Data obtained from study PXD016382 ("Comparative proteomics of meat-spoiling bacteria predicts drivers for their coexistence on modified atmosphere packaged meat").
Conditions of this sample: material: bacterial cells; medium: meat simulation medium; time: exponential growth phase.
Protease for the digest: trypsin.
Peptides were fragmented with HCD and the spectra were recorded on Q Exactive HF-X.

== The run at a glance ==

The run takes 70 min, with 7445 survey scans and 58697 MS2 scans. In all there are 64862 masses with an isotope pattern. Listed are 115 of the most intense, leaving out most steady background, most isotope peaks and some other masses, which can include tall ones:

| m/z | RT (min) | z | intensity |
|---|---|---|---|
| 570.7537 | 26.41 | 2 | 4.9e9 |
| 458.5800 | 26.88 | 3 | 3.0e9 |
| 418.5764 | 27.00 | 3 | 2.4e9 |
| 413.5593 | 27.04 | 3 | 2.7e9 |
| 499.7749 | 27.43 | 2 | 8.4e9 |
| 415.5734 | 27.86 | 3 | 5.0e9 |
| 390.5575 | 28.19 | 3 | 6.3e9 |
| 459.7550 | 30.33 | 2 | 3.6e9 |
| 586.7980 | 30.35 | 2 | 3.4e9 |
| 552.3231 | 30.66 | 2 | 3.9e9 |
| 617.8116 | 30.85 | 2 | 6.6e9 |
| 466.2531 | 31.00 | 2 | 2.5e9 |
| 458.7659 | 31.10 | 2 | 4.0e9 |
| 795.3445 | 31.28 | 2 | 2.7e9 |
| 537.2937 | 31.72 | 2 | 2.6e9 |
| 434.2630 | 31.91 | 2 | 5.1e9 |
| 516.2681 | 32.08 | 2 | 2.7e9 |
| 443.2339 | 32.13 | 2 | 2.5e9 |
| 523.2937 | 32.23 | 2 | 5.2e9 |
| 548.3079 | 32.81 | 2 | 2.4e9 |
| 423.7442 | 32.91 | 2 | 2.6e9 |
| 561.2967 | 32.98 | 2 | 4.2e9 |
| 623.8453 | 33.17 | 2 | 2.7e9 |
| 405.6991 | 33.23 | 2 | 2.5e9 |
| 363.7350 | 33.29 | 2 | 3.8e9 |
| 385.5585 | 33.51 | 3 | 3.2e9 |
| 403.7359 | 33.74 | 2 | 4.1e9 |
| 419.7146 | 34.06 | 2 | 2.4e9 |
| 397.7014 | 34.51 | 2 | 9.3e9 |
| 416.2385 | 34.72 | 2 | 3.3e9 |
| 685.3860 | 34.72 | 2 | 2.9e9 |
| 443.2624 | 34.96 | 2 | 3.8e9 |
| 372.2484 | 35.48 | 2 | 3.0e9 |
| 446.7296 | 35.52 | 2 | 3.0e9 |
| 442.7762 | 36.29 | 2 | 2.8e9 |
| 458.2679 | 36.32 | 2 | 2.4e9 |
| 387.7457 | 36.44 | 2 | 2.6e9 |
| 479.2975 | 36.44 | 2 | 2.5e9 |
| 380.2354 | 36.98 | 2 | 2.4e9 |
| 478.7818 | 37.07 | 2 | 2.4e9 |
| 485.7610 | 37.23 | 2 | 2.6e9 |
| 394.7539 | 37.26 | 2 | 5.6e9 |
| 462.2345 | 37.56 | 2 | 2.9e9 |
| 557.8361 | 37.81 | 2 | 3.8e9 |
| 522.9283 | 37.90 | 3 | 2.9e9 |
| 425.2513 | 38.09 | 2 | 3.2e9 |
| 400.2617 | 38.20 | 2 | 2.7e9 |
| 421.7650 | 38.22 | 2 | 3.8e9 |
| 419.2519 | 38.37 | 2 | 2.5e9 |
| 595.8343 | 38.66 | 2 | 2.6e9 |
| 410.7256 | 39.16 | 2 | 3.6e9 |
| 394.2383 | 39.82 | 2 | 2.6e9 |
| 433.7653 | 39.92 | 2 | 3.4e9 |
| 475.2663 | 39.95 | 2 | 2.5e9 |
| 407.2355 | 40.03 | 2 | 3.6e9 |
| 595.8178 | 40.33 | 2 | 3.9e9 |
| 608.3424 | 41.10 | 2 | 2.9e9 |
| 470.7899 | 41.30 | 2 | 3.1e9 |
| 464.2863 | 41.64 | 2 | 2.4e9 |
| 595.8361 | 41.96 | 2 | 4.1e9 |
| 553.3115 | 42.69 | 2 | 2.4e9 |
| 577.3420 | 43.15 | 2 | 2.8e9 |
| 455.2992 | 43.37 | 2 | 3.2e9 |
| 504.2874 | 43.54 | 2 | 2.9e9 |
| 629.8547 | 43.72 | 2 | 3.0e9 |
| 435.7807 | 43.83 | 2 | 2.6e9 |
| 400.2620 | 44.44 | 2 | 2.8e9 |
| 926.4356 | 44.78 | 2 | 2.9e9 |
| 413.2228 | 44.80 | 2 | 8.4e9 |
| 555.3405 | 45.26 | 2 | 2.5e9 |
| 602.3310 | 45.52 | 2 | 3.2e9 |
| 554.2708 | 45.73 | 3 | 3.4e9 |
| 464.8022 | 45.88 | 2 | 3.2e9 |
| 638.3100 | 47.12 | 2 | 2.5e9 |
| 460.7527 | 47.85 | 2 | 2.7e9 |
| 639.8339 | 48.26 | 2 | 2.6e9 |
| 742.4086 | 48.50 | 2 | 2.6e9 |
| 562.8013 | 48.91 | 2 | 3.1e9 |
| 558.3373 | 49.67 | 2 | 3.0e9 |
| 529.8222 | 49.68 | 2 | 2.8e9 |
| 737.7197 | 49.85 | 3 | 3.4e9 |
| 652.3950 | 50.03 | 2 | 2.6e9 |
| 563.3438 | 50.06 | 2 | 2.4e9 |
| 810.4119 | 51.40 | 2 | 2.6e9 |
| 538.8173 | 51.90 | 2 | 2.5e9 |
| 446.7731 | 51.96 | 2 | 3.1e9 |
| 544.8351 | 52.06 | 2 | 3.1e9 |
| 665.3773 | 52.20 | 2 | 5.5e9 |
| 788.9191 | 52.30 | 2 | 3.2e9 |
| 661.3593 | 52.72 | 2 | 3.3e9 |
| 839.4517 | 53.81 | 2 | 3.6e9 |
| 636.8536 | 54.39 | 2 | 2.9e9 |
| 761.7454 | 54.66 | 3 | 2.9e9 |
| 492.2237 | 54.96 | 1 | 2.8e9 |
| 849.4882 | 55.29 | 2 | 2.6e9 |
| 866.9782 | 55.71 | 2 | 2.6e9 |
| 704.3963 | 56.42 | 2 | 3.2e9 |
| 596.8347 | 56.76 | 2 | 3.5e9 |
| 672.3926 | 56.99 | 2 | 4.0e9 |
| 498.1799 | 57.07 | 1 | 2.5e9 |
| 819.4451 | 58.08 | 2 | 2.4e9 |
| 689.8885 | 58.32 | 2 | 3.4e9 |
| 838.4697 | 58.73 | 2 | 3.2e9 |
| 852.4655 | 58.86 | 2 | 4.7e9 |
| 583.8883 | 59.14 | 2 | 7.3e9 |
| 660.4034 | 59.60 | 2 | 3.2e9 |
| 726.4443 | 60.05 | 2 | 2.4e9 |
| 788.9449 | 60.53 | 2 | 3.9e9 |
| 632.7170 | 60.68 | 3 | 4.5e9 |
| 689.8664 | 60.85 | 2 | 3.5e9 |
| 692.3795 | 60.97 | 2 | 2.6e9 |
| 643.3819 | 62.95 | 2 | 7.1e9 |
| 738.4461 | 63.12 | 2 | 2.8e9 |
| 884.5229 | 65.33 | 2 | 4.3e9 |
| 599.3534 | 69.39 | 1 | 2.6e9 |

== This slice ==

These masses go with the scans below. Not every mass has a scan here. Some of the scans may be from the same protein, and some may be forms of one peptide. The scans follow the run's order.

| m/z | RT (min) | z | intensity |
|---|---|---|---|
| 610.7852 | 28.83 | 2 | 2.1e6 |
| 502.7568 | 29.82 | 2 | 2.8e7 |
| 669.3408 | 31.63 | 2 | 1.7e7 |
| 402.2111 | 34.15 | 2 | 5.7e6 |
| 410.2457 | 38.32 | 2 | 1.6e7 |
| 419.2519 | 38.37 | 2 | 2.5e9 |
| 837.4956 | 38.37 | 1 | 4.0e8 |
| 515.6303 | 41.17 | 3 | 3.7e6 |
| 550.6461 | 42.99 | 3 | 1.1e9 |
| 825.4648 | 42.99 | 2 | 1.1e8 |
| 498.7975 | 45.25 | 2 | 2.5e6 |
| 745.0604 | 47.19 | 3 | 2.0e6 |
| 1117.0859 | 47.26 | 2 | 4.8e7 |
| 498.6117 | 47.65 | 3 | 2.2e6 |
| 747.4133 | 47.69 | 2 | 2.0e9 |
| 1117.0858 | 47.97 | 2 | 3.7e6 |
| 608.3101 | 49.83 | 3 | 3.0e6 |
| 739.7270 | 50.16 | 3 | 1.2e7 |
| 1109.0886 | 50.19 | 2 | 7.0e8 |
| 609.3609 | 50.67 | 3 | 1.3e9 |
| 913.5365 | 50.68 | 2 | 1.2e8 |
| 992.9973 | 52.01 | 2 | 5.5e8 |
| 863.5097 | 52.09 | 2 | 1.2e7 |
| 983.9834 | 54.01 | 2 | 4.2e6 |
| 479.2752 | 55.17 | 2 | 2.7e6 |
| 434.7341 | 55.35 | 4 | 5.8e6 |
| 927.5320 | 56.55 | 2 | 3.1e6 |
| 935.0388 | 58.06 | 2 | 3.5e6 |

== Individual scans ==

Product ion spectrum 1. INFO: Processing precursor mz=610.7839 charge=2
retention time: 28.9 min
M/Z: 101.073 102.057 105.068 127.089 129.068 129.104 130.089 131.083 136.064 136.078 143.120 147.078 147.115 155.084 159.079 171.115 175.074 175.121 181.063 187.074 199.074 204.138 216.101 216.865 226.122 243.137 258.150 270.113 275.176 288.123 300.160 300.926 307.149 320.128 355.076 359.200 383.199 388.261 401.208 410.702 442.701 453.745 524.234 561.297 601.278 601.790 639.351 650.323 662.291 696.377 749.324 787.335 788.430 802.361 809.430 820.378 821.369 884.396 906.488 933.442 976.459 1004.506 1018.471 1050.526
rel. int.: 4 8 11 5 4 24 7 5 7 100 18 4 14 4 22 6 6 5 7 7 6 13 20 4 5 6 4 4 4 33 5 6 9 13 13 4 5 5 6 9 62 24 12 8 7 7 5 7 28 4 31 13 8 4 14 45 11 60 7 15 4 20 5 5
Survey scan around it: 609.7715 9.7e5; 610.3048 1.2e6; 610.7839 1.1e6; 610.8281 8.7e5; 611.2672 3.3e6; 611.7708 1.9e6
Best match: TGELASPEEC(+57.02)K
Match confidence: high, 99%
Protein: Fructose-1,6-bisphosphate aldolase, class II (fba, A0A1D2LKQ5)
Peak assignments: 147.12: y1; 307.15: y2; 662.29: y5; 749.32: y6; 933.44: y8; 159.08: b2; 288.12: b3; 401.21: b4; 129.10: y1-H2O; 130.09: y1-NH3; 270.11: b3-H2O; 383.20: b4-H2O; 131.08: a2; 300.16: internal GEL; 102.06: imm E

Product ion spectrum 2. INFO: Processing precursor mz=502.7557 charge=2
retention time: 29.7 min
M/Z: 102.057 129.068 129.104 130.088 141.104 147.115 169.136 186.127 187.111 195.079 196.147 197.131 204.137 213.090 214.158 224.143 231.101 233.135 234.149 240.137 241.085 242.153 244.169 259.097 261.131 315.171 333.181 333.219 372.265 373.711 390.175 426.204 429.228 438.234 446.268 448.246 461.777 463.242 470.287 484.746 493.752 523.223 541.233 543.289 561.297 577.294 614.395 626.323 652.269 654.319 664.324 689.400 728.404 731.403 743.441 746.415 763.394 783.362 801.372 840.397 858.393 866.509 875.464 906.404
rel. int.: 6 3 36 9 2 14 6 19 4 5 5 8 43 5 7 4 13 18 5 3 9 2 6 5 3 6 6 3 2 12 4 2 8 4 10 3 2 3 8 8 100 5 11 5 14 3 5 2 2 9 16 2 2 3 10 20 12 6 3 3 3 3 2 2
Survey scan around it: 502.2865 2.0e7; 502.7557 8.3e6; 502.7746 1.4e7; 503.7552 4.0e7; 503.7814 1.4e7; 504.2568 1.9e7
Best match: EEGKDLEGK
Match confidence: high, 99%
Protein: Fructose-1,6-bisphosphate aldolase, class II (fba, A0A1D2LKQ5)
Peak assignments: 147.12: y1; 204.14: y2; 333.18: y3; 446.27: y4; 561.30: y5; 689.40: y6; 746.42: y7; 373.71: y7++; 875.46: y8; 438.23: y8++; 259.10: b2; 801.37: b7; 858.39: b8; 129.10: y1-H2O; 130.09: y1-NH3; 186.13: y2-H2O; 187.11: y2-NH3; 315.17: y3-H2O; 543.29: y5-H2O; 728.40: y7-H2O; 429.23: y8-H2O++; 241.09: b2-H2O; 426.20: b4-H2O; 541.23: b5-H2O; 654.32: b6-H2O; 783.36: b7-H2O; 102.06: a1; 231.10: a2; 493.75: prec-H2O++

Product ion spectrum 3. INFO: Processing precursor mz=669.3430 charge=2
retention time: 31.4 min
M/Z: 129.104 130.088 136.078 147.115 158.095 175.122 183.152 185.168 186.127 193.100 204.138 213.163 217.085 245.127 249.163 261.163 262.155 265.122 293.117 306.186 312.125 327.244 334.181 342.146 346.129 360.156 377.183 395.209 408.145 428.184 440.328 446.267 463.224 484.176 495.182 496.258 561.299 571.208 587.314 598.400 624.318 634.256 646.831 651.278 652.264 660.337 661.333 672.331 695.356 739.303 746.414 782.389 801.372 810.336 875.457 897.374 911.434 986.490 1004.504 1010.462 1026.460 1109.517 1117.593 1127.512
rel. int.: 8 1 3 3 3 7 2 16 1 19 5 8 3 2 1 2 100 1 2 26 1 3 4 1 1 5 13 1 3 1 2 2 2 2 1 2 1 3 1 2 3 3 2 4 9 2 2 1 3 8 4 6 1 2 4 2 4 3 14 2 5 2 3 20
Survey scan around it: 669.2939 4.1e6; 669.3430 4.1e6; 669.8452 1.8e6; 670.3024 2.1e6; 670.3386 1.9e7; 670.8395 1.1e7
Compared with scan 2, this peptide measures about 333.17 Da heavier. Recurring here: scan 2's y1, y2, y4, y5, y7 and y8.
Best match: (+57.02)-YIEEGKDLEGK
Match confidence: fairly high, 85%
Protein: Fructose-1,6-bisphosphate aldolase, class II (fba, A0A1D2LKQ5)
Peak assignments: 147.12: y1; 204.14: y2; 446.27: y4; 561.30: y5; 746.41: y7; 875.46: y8; 1004.50: y9; 1117.59: y10; 334.18: b2; 463.22: b3; 129.10: y1-H2O; 130.09: y1-NH3; 186.13: y2-H2O; 986.49: y9-H2O; 193.10: a1; 306.19: a2; 660.34: prec-H2O++; 136.08: imm Y

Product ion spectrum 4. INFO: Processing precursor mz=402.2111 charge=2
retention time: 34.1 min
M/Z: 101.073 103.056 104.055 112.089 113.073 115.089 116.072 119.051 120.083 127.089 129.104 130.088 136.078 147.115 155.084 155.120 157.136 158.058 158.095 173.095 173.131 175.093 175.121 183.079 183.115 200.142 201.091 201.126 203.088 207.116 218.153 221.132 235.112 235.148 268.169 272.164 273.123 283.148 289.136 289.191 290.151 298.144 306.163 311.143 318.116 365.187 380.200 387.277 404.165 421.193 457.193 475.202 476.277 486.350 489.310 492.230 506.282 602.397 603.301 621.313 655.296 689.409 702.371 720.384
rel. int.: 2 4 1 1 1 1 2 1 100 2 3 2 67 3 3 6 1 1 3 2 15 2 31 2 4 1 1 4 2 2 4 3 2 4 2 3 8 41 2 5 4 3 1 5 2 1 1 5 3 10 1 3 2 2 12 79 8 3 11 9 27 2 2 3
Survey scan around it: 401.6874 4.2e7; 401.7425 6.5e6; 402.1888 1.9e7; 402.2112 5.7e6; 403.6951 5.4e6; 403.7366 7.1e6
Best match: T(-18.01)VDSLMR
Match confidence: medium, 80%
Lower-ranked matches: TVD(-18.01)SLMR [very low, 10%]
The peaks do not settle the modification site.
Protein: Small ribosomal subunit protein uS10 (rpsJ, A0A1D2KGY6)
Peak assignments, taking the likeliest candidate: 175.12: y1; 306.16: y2; 506.28: y4; 621.31: y5; 720.38: y6; 183.12: b2; 298.14: b3; 158.10: y1-NH3; 289.14: y2-NH3; 603.30: y5-H2O; 702.37: y6-H2O; 155.12: a2; 104.06: imm M; 112.09: imm R-NH3

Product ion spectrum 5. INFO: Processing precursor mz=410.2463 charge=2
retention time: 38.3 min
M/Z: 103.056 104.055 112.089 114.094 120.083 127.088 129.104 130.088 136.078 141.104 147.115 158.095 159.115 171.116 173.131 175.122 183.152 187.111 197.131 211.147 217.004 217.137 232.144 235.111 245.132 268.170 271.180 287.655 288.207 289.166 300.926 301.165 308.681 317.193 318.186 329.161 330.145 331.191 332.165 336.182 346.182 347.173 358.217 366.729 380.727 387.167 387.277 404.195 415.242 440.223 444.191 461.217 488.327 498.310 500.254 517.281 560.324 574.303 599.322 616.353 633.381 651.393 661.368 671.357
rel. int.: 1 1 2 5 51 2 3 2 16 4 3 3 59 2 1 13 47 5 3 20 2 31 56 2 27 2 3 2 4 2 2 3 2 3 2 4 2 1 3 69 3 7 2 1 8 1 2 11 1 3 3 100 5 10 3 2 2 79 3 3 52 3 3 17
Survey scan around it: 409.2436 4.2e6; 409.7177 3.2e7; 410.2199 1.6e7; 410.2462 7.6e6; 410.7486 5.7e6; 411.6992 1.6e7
Best match: SVYT(-18.01)VIR
Match confidence: very low, 30%
Protein: Small ribosomal subunit protein uS10 (rpsJ, A0A1D2KGY6), if the peptide is right
Peak assignments: 175.12: y1; 288.21: y2; 387.28: y3; 633.38: y5; 317.19: y5++; 366.73: y6++; 187.11: b2; 158.10: y1-NH3; 271.18: y2-NH3; 616.35: y5-NH3; 308.68: y5-NH3++; 358.22: y6-NH3++; 332.17: b3-H2O; 159.12: a2; 346.18: internal VYT(-18.01); 112.09: imm R-NH3; 136.08: imm Y

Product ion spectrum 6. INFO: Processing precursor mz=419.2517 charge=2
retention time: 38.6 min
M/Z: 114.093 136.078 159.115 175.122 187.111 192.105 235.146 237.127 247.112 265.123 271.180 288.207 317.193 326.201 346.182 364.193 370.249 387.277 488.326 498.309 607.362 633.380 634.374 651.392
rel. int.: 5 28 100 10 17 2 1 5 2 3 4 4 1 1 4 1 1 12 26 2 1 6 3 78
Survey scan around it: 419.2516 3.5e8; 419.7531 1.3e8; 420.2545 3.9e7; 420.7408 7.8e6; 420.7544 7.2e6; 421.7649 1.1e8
Best match: SVYTVIR
Match confidence: high, 99%
Protein: Small ribosomal subunit protein uS10 (rpsJ, A0A1D2KGY6)
Peak assignments: 175.12: y1; 288.21: y2; 387.28: y3; 488.33: y4; 651.39: y5; 326.20: y5++; 187.11: b2; 271.18: y2-NH3; 370.25: y3-NH3; 633.38: y5-H2O; 317.19: y5-H2O++; 159.12: a2; 237.13: internal YT-CO; 247.11: internal YT-H2O; 265.12: internal YT; 346.18: internal VYT-H2O; 364.19: internal VYT; 136.08: imm Y

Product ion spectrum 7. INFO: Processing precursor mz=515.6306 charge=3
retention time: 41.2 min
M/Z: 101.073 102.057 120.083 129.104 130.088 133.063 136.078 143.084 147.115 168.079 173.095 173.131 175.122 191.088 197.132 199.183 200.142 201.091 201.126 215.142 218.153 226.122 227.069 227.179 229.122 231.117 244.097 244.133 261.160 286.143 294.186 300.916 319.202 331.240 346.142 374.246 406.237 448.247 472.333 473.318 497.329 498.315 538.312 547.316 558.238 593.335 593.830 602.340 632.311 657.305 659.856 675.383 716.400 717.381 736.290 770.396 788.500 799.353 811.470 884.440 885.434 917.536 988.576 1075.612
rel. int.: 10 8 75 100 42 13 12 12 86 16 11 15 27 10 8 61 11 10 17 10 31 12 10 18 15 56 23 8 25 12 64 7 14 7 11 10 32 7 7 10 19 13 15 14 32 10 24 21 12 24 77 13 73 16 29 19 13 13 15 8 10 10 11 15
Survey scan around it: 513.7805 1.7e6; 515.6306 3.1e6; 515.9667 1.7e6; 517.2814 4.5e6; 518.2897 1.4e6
Best match: ILDQSAEKIVETAK
Match confidence: high, 99%
Protein: Small ribosomal subunit protein uS10 (rpsJ, A0A1D2KGY6)
Peak assignments: 147.12: y1; 218.15: y2; 319.20: y3; 448.25: y4; 547.32: y5; 788.50: y7; 917.54: y8; 988.58: y9; 1075.61: y10; 538.31: y10++; 602.34: y11++; 659.86: y12++; 716.40: y13++; 227.18: b2; 129.10: y1-H2O; 130.09: y1-NH3; 200.14: y2-H2O; 201.13: y2-NH3; 593.34: y11-H2O++; 593.83: y11-NH3++; 199.18: a2; 101.07: imm Q; 102.06: imm E

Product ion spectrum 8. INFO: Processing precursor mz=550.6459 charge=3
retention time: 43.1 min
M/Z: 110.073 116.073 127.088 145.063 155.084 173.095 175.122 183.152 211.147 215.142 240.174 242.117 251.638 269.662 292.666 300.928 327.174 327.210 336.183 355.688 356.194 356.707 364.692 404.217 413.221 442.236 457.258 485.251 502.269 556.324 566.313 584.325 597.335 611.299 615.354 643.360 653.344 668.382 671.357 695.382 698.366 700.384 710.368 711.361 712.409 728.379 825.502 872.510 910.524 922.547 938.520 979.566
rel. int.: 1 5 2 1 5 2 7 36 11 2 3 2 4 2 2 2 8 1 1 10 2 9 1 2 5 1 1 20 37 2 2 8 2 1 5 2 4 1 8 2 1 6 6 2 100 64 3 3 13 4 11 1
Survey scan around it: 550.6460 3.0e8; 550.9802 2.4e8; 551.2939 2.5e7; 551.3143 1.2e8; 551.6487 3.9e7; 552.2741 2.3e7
Best match: RAGAEVSGPIPLPTER
Match confidence: high, 99%
Protein: Small ribosomal subunit protein uS10 (rpsJ, A0A1D2KGY6)
Peak assignments: 175.12: y1; 502.27: y4; 251.64: y4++; 615.35: y5; 712.41: y6; 356.71: y6++; 825.50: y7; 922.55: y8; 979.57: y9; 485.25: b5; 584.33: b6; 292.67: b6++; 671.36: b7; 336.18: b7++; 728.38: b8; 364.69: b8++; 413.22: b9++; 938.52: b10; 695.38: y6-NH3; 566.31: b6-H2O; 653.34: b7-H2O; 327.17: b7-H2O++; 710.37: b8-H2O; 355.69: b8-H2O++; 404.22: b9-H2O++; 457.26: a5; 556.32: a6; 643.36: a7; 700.38: a8; 910.52: a10; 127.09: internal GP-CO; 145.06: internal SG; 155.08: internal GP; 183.15: internal PI-CO; 211.15: internal PI; 242.12: internal SGP

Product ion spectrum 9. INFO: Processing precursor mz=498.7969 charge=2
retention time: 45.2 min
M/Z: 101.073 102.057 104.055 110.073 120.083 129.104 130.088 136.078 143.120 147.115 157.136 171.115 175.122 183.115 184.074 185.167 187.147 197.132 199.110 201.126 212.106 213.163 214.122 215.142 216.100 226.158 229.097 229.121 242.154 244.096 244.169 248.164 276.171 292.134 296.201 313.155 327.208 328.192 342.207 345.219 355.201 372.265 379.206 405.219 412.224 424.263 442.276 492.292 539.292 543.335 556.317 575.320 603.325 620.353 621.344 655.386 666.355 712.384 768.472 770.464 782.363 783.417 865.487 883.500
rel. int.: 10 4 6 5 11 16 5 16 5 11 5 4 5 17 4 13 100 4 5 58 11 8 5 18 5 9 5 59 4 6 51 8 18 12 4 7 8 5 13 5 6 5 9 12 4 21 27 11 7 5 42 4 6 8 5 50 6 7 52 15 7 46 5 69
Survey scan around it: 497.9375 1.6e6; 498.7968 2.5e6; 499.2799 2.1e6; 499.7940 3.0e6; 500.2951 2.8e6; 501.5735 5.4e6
Best match: IDIVNPTPK
Match confidence: high, 99%
Protein: Small ribosomal subunit protein uS10 (rpsJ, A0A1D2KGY6)
Peak assignments: 147.12: y1; 244.17: y2; 345.22: y3; 442.28: y4; 556.32: y5; 655.39: y6; 768.47: y7; 883.50: y8; 229.12: b2; 342.21: b3; 129.10: y1-H2O; 130.09: y1-NH3; 226.16: y2-H2O; 327.21: y3-H2O; 424.26: y4-H2O; 539.29: y5-NH3; 865.49: y8-H2O; 201.13: a2; 171.12: internal PT-CO; 185.17: internal IV-CO; 199.11: internal PT; 212.11: internal NP; 213.16: internal IV; 214.12: internal VN; 313.16: internal NPT; 328.19: internal DIV; 412.22: internal VNPT

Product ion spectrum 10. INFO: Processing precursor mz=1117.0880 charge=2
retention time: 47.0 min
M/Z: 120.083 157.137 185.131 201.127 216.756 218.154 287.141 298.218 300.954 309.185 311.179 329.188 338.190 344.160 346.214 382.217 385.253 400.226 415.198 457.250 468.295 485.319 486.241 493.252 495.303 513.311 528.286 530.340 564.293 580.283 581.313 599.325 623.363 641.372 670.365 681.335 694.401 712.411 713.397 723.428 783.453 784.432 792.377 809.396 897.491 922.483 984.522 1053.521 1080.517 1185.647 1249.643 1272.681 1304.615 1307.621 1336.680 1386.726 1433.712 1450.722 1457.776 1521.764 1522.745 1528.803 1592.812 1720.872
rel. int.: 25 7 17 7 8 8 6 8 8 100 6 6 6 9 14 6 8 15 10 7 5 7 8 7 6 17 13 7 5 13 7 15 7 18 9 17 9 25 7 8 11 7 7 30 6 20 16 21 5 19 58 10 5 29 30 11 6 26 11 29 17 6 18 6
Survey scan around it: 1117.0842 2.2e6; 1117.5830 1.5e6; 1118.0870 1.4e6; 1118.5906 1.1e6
Best match: AILSGAQAANSPVMIQTSM(+15.99)GAAK
Match confidence: high, 99%
Protein: Fructose-1,6-bisphosphate aldolase, class II (fba, A0A1D2LKQ5)
Peak assignments: 218.15: y2; 346.21: y4; 493.25: y5; 580.28: y6; 681.34: y7; 809.40: y8; 922.48: y9; 1053.52: y10; 1249.64: y12; 1336.68: y13; 1450.72: y14; 1521.76: y15; 1592.81: y16; 1720.87: y17; 185.13: b2; 298.22: b3; 385.25: b4; 513.31: b6; 641.37: b7; 712.41: b8; 783.45: b9; 897.49: b10; 984.52: b11; 201.13: y2-NH3; 329.19: y4-NH3; 792.38: y8-NH3; 1185.65: y12-CH4SO; 1272.68: y13-CH4SO; 1386.73: y14-CH4SO; 1433.71: y14-NH3; 1528.80: y16-CH4SO; 495.30: b6-H2O; 623.36: b7-H2O; 694.40: b8-H2O; 157.14: a2; 485.32: a6; 344.16: internal SGAQ; 670.37: internal PVMIQT

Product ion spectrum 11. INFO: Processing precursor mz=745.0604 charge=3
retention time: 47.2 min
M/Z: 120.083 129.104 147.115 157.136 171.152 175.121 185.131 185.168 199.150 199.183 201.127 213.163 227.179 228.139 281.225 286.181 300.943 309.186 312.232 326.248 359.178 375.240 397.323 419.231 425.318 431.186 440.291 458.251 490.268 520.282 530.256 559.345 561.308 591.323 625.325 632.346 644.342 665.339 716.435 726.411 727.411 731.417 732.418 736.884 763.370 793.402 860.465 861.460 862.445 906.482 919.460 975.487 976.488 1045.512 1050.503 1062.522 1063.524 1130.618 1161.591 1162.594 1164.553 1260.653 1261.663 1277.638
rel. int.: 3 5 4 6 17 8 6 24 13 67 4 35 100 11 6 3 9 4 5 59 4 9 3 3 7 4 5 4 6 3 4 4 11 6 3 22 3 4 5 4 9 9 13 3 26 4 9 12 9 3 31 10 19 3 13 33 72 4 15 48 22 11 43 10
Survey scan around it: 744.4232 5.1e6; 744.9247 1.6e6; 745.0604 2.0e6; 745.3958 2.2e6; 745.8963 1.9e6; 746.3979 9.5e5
Best match: AILSGAQAANSPVM(+15.99)IQTSMGAAK
Match confidence: fairly high, 90%
Protein: Fructose-1,6-bisphosphate aldolase, class II (fba, A0A1D2LKQ5)
Peak assignments: 147.12: y1; 665.34: y7; 793.40: y8; 906.48: y9; 625.33: y12++; 185.13: b2; 129.10: y1-H2O; 201.13: y2-NH3; 157.14: a2
Probable second peptide in the scan: IIVVSDEVAADTVR (2+, m/z 743.92): 175.12: y1; 227.18: b2; 326.25: b3; 375.24: y3; 425.32: b4; 490.27: y4; 561.31: y5; 632.35: y6; 731.42: y7; 860.47: y8; 975.49: y9; 1062.52: y10; 1161.59: y11; 1260.65: y12

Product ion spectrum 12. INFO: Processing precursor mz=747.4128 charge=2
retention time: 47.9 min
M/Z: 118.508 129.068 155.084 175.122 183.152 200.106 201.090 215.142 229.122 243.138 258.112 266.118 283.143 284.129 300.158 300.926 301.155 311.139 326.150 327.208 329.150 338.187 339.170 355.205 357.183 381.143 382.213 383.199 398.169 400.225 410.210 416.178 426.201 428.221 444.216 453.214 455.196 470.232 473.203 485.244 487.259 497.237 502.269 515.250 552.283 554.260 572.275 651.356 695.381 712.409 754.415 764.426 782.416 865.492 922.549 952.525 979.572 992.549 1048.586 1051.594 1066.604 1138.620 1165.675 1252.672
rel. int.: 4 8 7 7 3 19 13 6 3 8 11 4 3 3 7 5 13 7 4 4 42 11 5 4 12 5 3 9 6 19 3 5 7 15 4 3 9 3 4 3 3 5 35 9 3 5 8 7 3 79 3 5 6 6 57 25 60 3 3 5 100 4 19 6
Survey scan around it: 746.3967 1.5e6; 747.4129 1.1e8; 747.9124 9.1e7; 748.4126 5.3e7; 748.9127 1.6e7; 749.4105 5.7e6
Relative to scan 8, this peptide measures about 156.10 Da lighter. Shared peaks include that scan's y1, y4, y6, y8 and y9. Shifted by that mass: that scan's b5 to 329.15 (b4 here), b6 to 428.22 (b5 here), b7 to 515.25 (b6 here), b8 to 572.28 (b7 here), b10 to 782.42 (b9 here).
Best match: AGAEVSGPIPLPTER
Match confidence: high, 99%
Protein: Small ribosomal subunit protein uS10 (rpsJ, A0A1D2KGY6)
Peak assignments: 175.12: y1; 502.27: y4; 712.41: y6; 922.55: y8; 979.57: y9; 1066.60: y10; 1165.68: y11; 129.07: b2; 200.11: b3; 329.15: b4; 428.22: b5; 515.25: b6; 572.28: b7; 782.42: b9; 992.55: b11; 485.24: y4-NH3; 695.38: y6-NH3; 1048.59: y10-H2O; 311.14: b4-H2O; 410.21: b5-H2O; 554.26: b7-H2O; 301.16: a4; 400.23: a5; 487.26: a6; 155.08: internal GP; 201.09: internal AE; 229.12: internal EV; 258.11: internal GAE; 300.16: internal AEV; 355.21: internal SGPI
Probable second peptide in the scan: LENSVSTIVVDYR (2+, m/z 747.90): 243.14: b2; 338.19: y2; 357.18: b3; 444.22: b4; 453.21: y3; 552.28: y4; 651.36: y5; 865.49: y7; 952.53: y8; 1051.59: y9; 1138.62: y10; 1252.67: y11

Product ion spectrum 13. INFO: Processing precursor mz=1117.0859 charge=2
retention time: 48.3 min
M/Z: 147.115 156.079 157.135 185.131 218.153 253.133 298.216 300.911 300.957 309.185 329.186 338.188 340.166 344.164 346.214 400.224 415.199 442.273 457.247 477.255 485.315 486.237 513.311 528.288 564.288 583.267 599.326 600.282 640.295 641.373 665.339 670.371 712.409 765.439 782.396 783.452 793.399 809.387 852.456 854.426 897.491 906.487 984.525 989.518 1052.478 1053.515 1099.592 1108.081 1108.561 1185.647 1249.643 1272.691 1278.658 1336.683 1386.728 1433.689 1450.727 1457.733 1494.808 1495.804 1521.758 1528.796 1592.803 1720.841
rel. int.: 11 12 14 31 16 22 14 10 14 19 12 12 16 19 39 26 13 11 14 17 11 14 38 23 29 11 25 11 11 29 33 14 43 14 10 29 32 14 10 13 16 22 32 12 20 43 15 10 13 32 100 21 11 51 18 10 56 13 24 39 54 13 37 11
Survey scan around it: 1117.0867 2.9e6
The same neutral mass as scan 11, at another charge. Shared peaks include scan 11's b2, y1, y7, y8 and y9.
Best match: AILSGAQAANSPVM(+15.99)IQTSMGAAK
Match confidence: high, 99%
Protein: Fructose-1,6-bisphosphate aldolase, class II (fba, A0A1D2LKQ5)
Peak assignments: 147.12: y1; 218.15: y2; 346.21: y4; 477.26: y5; 564.29: y6; 665.34: y7; 793.40: y8; 906.49: y9; 1053.52: y10; 1249.64: y12; 1336.68: y13; 1450.73: y14; 1521.76: y15; 1592.80: y16; 185.13: b2; 298.22: b3; 442.27: b5; 513.31: b6; 641.37: b7; 712.41: b8; 783.45: b9; 897.49: b10; 984.53: b11; 329.19: y4-NH3; 989.52: y10-CH4SO; 1185.65: y12-CH4SO; 1386.73: y14-CH4SO; 1433.69: y14-NH3; 1528.80: y16-CH4SO; 765.44: b9-H2O; 157.14: a2; 485.32: a6; 1108.08: prec-H2O++; 344.16: internal SGAQ

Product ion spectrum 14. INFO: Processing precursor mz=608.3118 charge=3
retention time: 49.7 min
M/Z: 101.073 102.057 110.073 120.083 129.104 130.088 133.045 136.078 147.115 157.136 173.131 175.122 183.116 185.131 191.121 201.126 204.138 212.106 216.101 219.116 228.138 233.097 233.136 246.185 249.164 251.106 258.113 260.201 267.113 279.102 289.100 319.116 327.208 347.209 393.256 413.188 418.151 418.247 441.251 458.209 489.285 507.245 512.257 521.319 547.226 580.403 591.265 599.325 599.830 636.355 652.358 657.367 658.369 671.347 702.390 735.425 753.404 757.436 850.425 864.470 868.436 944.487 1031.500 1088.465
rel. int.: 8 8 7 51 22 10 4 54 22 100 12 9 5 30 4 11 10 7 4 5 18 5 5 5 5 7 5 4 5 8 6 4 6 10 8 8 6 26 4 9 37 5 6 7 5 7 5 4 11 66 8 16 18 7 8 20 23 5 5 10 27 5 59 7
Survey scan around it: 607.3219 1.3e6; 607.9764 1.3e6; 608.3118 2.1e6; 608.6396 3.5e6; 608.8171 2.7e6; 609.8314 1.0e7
Best match: INVNTEC(+57.02)QEVFAAATR
Match confidence: fairly high, 90%
Protein: Fructose-1,6-bisphosphate aldolase, class II (fba, A0A1D2LKQ5)
Peak assignments: 175.12: y1; 347.21: y3; 418.25: y4; 489.29: y5; 636.36: y6; 735.43: y7; 864.47: y8; 228.14: b2; 327.21: b3; 441.25: b4; 671.35: b6; 101.07: imm Q; 102.06: imm E; 120.08: imm F; 133.05: imm C(cam)

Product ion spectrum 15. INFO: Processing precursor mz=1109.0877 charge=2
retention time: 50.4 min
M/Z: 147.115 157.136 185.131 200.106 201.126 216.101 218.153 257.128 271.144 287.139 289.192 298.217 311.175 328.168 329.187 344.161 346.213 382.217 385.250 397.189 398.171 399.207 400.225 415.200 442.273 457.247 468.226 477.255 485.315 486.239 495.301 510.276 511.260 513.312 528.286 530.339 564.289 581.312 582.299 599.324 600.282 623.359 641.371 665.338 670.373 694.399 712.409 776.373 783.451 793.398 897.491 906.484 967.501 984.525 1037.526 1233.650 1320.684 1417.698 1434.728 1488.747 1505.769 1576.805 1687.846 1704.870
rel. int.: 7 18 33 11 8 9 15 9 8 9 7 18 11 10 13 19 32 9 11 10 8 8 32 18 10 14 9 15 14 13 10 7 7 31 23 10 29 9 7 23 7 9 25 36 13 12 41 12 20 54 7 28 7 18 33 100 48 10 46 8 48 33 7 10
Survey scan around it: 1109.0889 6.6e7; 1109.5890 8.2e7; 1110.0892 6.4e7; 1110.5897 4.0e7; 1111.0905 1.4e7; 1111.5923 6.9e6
Compared with scan 13, this peptide measures about 16.00 Da lighter. Recurring here: scan 13's y1, y2, y4, y5, y6, y7, y8 and y9. Shifted by that mass: scan 13's y10 to 1037.53, y12 to 1233.65, y13 to 1320.68, y14 to 1434.73, y15 to 1505.77.
Best match: AILSGAQAANSPVMIQTSMGAAK
Match confidence: high, 99%
Protein: Fructose-1,6-bisphosphate aldolase, class II (fba, A0A1D2LKQ5)
Peak assignments: 147.12: y1; 218.15: y2; 289.19: y3; 346.21: y4; 477.26: y5; 564.29: y6; 665.34: y7; 793.40: y8; 906.48: y9; 1037.53: y10; 1233.65: y12; 1320.68: y13; 1434.73: y14; 1505.77: y15; 1576.81: y16; 1704.87: y17; 185.13: b2; 298.22: b3; 385.25: b4; 442.27: b5; 513.31: b6; 641.37: b7; 712.41: b8; 783.45: b9; 897.49: b10; 984.53: b11; 201.13: y2-NH3; 329.19: y4-NH3; 776.37: y8-NH3; 1417.70: y14-NH3; 1488.75: y15-NH3; 1687.85: y17-NH3; 495.30: b6-H2O; 623.36: b7-H2O; 694.40: b8-H2O; 967.50: b11-NH3; 157.14: a2; 485.32: a6; 200.11: internal AQ; 216.10: internal SGA; 257.13: internal GAQ; 271.14: internal AQA; 328.17: internal GAQA; 344.16: internal SGAQ; 670.37: internal PVMIQT

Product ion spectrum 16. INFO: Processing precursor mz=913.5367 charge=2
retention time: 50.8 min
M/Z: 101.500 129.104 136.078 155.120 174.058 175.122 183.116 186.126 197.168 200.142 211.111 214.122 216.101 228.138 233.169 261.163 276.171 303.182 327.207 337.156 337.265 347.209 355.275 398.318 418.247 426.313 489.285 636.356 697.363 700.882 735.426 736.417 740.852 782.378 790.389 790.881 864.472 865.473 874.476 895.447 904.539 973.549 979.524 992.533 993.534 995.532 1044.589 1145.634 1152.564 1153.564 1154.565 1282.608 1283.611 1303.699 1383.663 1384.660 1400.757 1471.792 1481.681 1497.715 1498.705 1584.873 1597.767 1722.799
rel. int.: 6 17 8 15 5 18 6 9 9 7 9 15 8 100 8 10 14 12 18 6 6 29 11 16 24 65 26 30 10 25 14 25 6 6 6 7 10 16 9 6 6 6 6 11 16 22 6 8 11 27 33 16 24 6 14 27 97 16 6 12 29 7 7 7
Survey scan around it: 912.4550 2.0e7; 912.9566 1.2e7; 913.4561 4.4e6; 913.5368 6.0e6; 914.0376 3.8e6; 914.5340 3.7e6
Best match: KLLAPGTTAVTELVEQR
Match confidence: high, 99%
Protein: Fructose-1,6-bisphosphate aldolase, class II (fba, A0A1D2LKQ5)
Peak assignments: 175.12: y1; 303.18: y2; 874.48: y7; 973.55: y8; 1044.59: y9; 1145.63: y10; 1303.70: y12; 1400.76: y13; 700.88: y13++; 1471.79: y14; 1584.87: y15; 355.28: b3; 426.31: b4; 337.27: b3-H2O; 398.32: a4; 904.54: prec-H2O++
Probable second peptide in the scan: INVNTEC(+57.02)QEVFAAATR (2+, m/z 911.95): 228.14: b2; 276.17: y2; 327.21: b3; 347.21: y3; 418.25: y4; 489.29: y5; 636.36: y6; 735.43: y7; 864.47: y8; 992.53: y9; 1152.56: y10

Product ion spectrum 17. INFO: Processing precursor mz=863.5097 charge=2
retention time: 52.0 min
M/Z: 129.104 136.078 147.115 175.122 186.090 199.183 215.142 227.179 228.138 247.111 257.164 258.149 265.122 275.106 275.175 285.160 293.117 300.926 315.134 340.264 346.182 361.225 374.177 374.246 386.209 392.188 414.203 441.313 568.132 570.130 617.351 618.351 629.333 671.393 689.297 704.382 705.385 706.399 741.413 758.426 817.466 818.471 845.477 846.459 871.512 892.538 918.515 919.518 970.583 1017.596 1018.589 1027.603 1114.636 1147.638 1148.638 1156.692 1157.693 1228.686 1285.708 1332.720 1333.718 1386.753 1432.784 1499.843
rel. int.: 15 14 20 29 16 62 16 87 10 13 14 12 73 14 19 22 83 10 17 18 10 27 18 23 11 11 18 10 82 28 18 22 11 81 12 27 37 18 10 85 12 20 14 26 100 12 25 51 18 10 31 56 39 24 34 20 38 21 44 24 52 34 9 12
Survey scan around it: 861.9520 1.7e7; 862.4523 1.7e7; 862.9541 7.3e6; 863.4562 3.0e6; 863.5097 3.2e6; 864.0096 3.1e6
Best match: LILTGNSGVLSPNVSVR
Match confidence: high, 99%
Protein: Iron-sulfur cluster biosynthesis family protein (CNY62_08015, A0A1D2LKT8)
Peak assignments: 175.12: y1; 361.23: y3; 671.39: y6; 758.43: y7; 871.51: y8; 970.58: y9; 1027.60: y10; 1114.64: y11; 1228.69: y12; 1285.71: y13; 1386.75: y14; 1499.84: y15; 227.18: b2; 340.26: b3; 441.31: b4; 257.16: y2-NH3; 741.41: y15-H2O++; 199.18: a2; 215.14: internal LT; 386.21: internal LTGN
Probable second peptide in the scan: EYVGQEVTLSGWVQK (2+, m/z 861.95): 147.12: y1; 275.18: y2; 293.12: b2; 374.25: y3; 392.19: b3; 617.35: y5; 704.38: y6; 817.47: y7; 918.52: y8

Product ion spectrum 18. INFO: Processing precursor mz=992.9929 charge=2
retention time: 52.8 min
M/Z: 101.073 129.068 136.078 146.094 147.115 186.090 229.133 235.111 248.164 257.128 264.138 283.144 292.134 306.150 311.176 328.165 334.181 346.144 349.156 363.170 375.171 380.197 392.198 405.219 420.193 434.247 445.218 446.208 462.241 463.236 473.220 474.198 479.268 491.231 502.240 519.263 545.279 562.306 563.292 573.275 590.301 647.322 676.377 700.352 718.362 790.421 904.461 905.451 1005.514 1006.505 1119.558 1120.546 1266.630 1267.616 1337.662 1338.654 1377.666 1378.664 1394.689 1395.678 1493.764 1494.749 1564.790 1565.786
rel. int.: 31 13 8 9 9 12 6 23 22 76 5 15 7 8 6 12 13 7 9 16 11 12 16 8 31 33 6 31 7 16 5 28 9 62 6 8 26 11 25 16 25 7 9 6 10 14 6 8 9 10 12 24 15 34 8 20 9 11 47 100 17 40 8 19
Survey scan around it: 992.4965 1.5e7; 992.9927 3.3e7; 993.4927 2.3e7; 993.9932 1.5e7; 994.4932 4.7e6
Best match: AGQYAVGAFNTN(+0.98)NLEWTK
Match confidence: low, 45%
Lower-ranked matches: AGQYAVGAFN(+0.98)TNNLEWTK [very low, 35%]; AGQYAVGAFNTNNLEWTK at M+1 [very low, 10%]
Protein: Fructose-1,6-bisphosphate aldolase, class II (fba, A0A1D2LKQ5)
Peak assignments, taking the likeliest candidate: 147.12: y1; 248.16: y2; 434.25: y3; 563.29: y4; 676.38: y5; 790.42: y6; 905.45: y7; 1006.51: y8; 1120.55: y9; 1267.62: y10; 1338.65: y11; 1395.68: y12; 1494.75: y13; 1565.79: y14; 129.07: b2; 257.13: b3; 420.19: b4; 491.23: b5; 590.30: b6; 647.32: b7; 718.36: b8; 545.28: y4-H2O; 1377.67: y12-H2O; 473.22: b5-H2O; 573.28: b6-NH3; 700.35: b8-H2O; 101.07: a2; 229.13: a3; 392.20: a4; 463.24: a5; 562.31: a6; 186.09: internal GQ; 235.11: internal YA; 264.14: internal QY-CO; 292.13: internal QY; 334.18: internal YAV; 349.16: internal GQY; 363.17: internal QYA; 462.24: internal QYAV; 136.08: imm Y; 1378.66: y12-H2O M+1

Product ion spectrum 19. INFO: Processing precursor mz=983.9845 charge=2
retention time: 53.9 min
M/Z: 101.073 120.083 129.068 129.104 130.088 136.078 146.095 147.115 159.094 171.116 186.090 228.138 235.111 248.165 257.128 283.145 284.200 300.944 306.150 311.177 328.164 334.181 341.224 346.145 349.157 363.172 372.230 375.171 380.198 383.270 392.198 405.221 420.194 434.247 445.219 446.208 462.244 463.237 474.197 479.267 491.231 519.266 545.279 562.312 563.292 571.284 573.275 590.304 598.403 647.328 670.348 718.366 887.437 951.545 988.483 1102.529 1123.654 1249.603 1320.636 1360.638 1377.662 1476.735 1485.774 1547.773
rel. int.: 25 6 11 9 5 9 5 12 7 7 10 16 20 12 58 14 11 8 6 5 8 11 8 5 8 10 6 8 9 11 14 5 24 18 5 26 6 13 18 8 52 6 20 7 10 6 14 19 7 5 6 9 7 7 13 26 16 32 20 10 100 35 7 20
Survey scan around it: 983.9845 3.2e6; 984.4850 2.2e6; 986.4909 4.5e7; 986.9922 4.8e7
Best match: AGQYAVGAFNTNN(-17.03)LEWTK
Match confidence: very low, 35%
Lower-ranked matches: AGQYAVGAFNTN(-17.03)NLEWTK [very low, 35%]
The peaks do not settle the modification site.
Protein: Fructose-1,6-bisphosphate aldolase, class II (fba, A0A1D2LKQ5), if the peptide is right
Peak assignments, taking the likeliest candidate: 147.12: y1; 248.17: y2; 434.25: y3; 563.29: y4; 887.44: y7; 988.48: y8; 1102.53: y9; 1249.60: y10; 1320.64: y11; 1377.66: y12; 1476.74: y13; 1547.77: y14; 129.07: b2; 257.13: b3; 420.19: b4; 491.23: b5; 590.30: b6; 647.33: b7; 718.37: b8; 129.10: y1-H2O; 130.09: y1-NH3; 545.28: y4-H2O; 1360.64: y12-NH3; 573.28: b6-NH3; 101.07: a2; 392.20: a4; 463.24: a5; 171.12: internal AV; 186.09: internal GQ; 228.14: internal AVG; 235.11: internal YA; 334.18: internal YAV; 349.16: internal GQY; 363.17: internal QYA; 462.24: internal QYAV; 120.08: imm F; 136.08: imm Y; 159.09: imm W

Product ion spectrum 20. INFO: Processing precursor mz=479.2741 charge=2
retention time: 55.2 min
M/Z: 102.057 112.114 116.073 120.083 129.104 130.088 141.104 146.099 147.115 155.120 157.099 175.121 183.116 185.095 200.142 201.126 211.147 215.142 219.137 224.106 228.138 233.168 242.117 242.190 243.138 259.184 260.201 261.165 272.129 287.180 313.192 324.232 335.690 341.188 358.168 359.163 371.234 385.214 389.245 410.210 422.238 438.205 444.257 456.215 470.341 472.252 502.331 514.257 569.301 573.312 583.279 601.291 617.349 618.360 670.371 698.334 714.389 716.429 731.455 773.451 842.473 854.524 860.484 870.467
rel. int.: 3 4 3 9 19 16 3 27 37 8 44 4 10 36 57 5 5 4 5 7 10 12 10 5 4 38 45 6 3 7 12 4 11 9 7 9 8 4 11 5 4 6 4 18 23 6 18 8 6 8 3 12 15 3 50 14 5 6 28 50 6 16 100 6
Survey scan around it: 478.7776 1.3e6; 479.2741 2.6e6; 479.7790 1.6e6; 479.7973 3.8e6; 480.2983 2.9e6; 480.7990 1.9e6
Best match: PSGVDIEIK
Match confidence: high, 99%
Protein: Small ribosomal subunit protein uS10 (rpsJ, A0A1D2KGY6)
Peak assignments: 147.12: y1; 260.20: y2; 389.25: y3; 502.33: y4; 716.43: y6; 773.45: y7; 860.48: y8; 185.10: b2; 242.12: b3; 341.19: b4; 456.22: b5; 569.30: b6; 129.10: y1-H2O; 130.09: y1-NH3; 242.19: y2-H2O; 371.23: y3-H2O; 842.47: y8-H2O; 224.11: b3-H2O; 438.21: b5-H2O; 157.10: a2; 313.19: a4; 215.14: internal IE-CO; 243.14: internal IE; 272.13: internal GVD; 358.17: internal DIE; 359.16: internal SGVD; 385.21: internal GVDI; 102.06: imm E

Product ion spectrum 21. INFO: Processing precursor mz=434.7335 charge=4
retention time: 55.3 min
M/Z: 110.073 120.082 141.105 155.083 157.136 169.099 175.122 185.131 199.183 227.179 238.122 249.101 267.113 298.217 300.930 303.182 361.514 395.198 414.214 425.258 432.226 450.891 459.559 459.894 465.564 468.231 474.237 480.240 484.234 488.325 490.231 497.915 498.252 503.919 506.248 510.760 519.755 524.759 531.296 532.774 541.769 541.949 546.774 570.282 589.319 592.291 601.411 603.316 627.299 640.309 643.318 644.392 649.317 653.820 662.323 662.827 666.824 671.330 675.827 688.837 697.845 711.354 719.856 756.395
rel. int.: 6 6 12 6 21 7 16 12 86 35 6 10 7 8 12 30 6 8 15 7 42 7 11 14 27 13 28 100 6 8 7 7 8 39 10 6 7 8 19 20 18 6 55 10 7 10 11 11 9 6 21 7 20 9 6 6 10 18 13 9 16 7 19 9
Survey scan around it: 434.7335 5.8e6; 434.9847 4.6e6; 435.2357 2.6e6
Best match: LLAPGTTAVTELVEQR and a calcium ion in place of two protons (+37.947 Da), position not fixed by the fragments
Match confidence: fairly high, 90%
Protein: Fructose-1,6-bisphosphate aldolase, class II (fba, A0A1D2LKQ5)
Peak assignments: 175.12: y1; 303.18: y2; 432.23: y3; 531.30: y4; 506.25: y8++; 541.77: y9++; 592.29: y10++; 671.33: y12++; 719.86: y13++; 227.18: b2; 298.22: b3; 414.21: y3-H2O; 662.32: y12-H2O++; 199.18: a2; 662.83: y12-H2O++ M+1

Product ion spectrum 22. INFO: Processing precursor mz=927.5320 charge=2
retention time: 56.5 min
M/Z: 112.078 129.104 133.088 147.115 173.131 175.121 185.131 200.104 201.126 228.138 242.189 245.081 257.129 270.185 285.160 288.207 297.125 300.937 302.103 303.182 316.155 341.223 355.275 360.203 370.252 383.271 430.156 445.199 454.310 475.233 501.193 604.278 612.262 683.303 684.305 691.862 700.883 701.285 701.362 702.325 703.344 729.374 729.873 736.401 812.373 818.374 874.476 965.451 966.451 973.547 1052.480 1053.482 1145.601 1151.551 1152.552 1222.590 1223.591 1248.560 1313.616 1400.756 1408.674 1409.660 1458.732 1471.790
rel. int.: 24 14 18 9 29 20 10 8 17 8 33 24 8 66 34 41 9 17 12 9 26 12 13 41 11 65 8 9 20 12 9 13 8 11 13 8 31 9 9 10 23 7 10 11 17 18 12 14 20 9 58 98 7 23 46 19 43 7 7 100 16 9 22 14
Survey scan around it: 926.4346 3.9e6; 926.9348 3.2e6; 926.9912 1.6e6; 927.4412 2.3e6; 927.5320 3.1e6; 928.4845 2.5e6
Relative to scan 16, the neutral mass is about 27.99 Da heavier. Recurring here: that scan's y1, y2, y7, y8, y13, y13++ and y14. Moved by the same mass: that scan's b3 to 383.27, b4 to 454.31.
Best match: K(+27.99)LLAPGTTAVTELVEQR
Match confidence: fairly high, 85%
Protein: Fructose-1,6-bisphosphate aldolase, class II (fba, A0A1D2LKQ5)
Peak assignments: 175.12: y1; 303.18: y2; 874.48: y7; 973.55: y8; 1400.76: y13; 700.88: y13++; 1471.79: y14; 736.40: y14++; 270.19: b2; 383.27: b3; 454.31: b4; 129.10: a1; 242.19: a2; 355.28: a3

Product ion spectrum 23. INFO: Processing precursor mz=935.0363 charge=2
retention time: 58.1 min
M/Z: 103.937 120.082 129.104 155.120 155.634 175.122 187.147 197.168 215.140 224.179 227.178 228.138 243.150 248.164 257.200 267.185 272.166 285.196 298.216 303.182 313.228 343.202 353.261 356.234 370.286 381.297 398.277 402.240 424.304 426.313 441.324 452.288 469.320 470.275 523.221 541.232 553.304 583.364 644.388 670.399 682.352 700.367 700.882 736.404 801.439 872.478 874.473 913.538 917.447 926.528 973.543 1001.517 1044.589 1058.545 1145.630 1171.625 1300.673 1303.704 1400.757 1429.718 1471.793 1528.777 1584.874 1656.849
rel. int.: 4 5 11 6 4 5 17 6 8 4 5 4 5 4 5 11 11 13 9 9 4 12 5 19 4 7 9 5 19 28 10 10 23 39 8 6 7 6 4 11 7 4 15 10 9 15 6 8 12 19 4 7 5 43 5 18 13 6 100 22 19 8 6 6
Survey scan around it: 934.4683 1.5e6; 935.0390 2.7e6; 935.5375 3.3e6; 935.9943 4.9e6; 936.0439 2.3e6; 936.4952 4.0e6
Best match: (+43.01)-KLLAPGTTAVTELVEQR
Match confidence: low, 45%
Protein: Fructose-1,6-bisphosphate aldolase, class II (fba, A0A1D2LKQ5), if the peptide is right
Peak assignments: 175.12: y1; 303.18: y2; 874.47: y7; 973.54: y8; 1044.59: y9; 1145.63: y10; 1303.70: y12; 1400.76: y13; 700.88: y13++; 1471.79: y14; 736.40: y14++; 1584.87: y15; 285.20: b2; 398.28: b3; 469.32: b4; 267.19: b2-H2O; 452.29: b4-NH3; 257.20: a2; 370.29: a3; 441.32: a4; 926.53: prec-NH3++; 272.17: internal TAV; 298.22: internal LLA

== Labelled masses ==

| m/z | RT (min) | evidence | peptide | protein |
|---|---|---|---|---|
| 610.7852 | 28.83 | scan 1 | TGELASPEEC(+57.02)K | fba |
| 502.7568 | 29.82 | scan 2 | EEGKDLEGK | fba |
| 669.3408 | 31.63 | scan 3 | (+57.02)-YIEEGKDLEGK | fba |
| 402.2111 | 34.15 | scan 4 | T(-18.01)VDSLMR (site uncertain) | rpsJ |
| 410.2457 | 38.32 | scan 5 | SVYT(-18.01)VIR (only a guess) | rpsJ, if the peptide is right |
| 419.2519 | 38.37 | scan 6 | SVYTVIR | rpsJ |
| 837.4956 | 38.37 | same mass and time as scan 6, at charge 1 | SVYTVIR | rpsJ |
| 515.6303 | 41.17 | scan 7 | ILDQSAEKIVETAK | rpsJ |
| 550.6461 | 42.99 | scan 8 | RAGAEVSGPIPLPTER | rpsJ |
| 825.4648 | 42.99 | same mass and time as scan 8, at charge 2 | RAGAEVSGPIPLPTER | rpsJ |
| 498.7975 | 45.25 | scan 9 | IDIVNPTPK | rpsJ |
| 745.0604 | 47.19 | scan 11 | AILSGAQAANSPVM(+15.99)IQTSMGAAK | fba |
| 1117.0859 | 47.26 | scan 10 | AILSGAQAANSPVMIQTSM(+15.99)GAAK | fba |
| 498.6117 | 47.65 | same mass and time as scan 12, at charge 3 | AGAEVSGPIPLPTER | rpsJ |
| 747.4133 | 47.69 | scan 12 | AGAEVSGPIPLPTER | rpsJ |
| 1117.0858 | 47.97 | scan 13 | AILSGAQAANSPVM(+15.99)IQTSMGAAK | fba |
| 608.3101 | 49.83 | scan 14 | INVNTEC(+57.02)QEVFAAATR | fba |
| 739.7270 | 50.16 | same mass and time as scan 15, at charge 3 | AILSGAQAANSPVMIQTSMGAAK | fba |
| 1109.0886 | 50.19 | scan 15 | AILSGAQAANSPVMIQTSMGAAK | fba |
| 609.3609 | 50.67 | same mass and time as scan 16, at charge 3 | KLLAPGTTAVTELVEQR | fba |
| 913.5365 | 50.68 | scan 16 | KLLAPGTTAVTELVEQR | fba |
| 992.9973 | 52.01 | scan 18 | AGQYAVGAFNTN(+0.98)NLEWTK (modification uncertain) | fba |
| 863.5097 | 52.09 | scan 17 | LILTGNSGVLSPNVSVR | Iron-sulfur cluster biosynthesis family protein (A0A1D2LKT8) |
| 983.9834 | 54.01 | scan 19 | AGQYAVGAFNTNN(-17.03)LEWTK (only a guess) | fba, if the peptide is right |
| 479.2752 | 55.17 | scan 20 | PSGVDIEIK | rpsJ |
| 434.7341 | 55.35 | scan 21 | LLAPGTTAVTELVEQR + a calcium ion in place of two protons (+37.947 Da) (site open) | fba |
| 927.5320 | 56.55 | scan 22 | K(+27.99)LLAPGTTAVTELVEQR | fba |
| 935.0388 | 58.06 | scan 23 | (+43.01)-KLLAPGTTAVTELVEQR (only a guess) | fba, if the peptide is right |

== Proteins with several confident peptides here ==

- Scans 1, 2, 3, 10, 11, 13, 14, 15, 16, 18, 21 and 22: 8 peptides of Fructose-1,6-bisphosphate aldolase, class II (fba, A0A1D2LKQ5). These scans cover residues 15-55, 150-160, 229-244, 246-256 and 262-278 of its 288 residues. Scans 19 and 23 may belong here too.
- Scans 4, 6, 7, 8, 9, 12 and 20: 7 peptides of Small ribosomal subunit protein uS10 (rpsJ, A0A1D2KGY6). These scans cover residues 17-53, 74-89 and 93-101 of its 102 residues. Scan 5 may belong here too.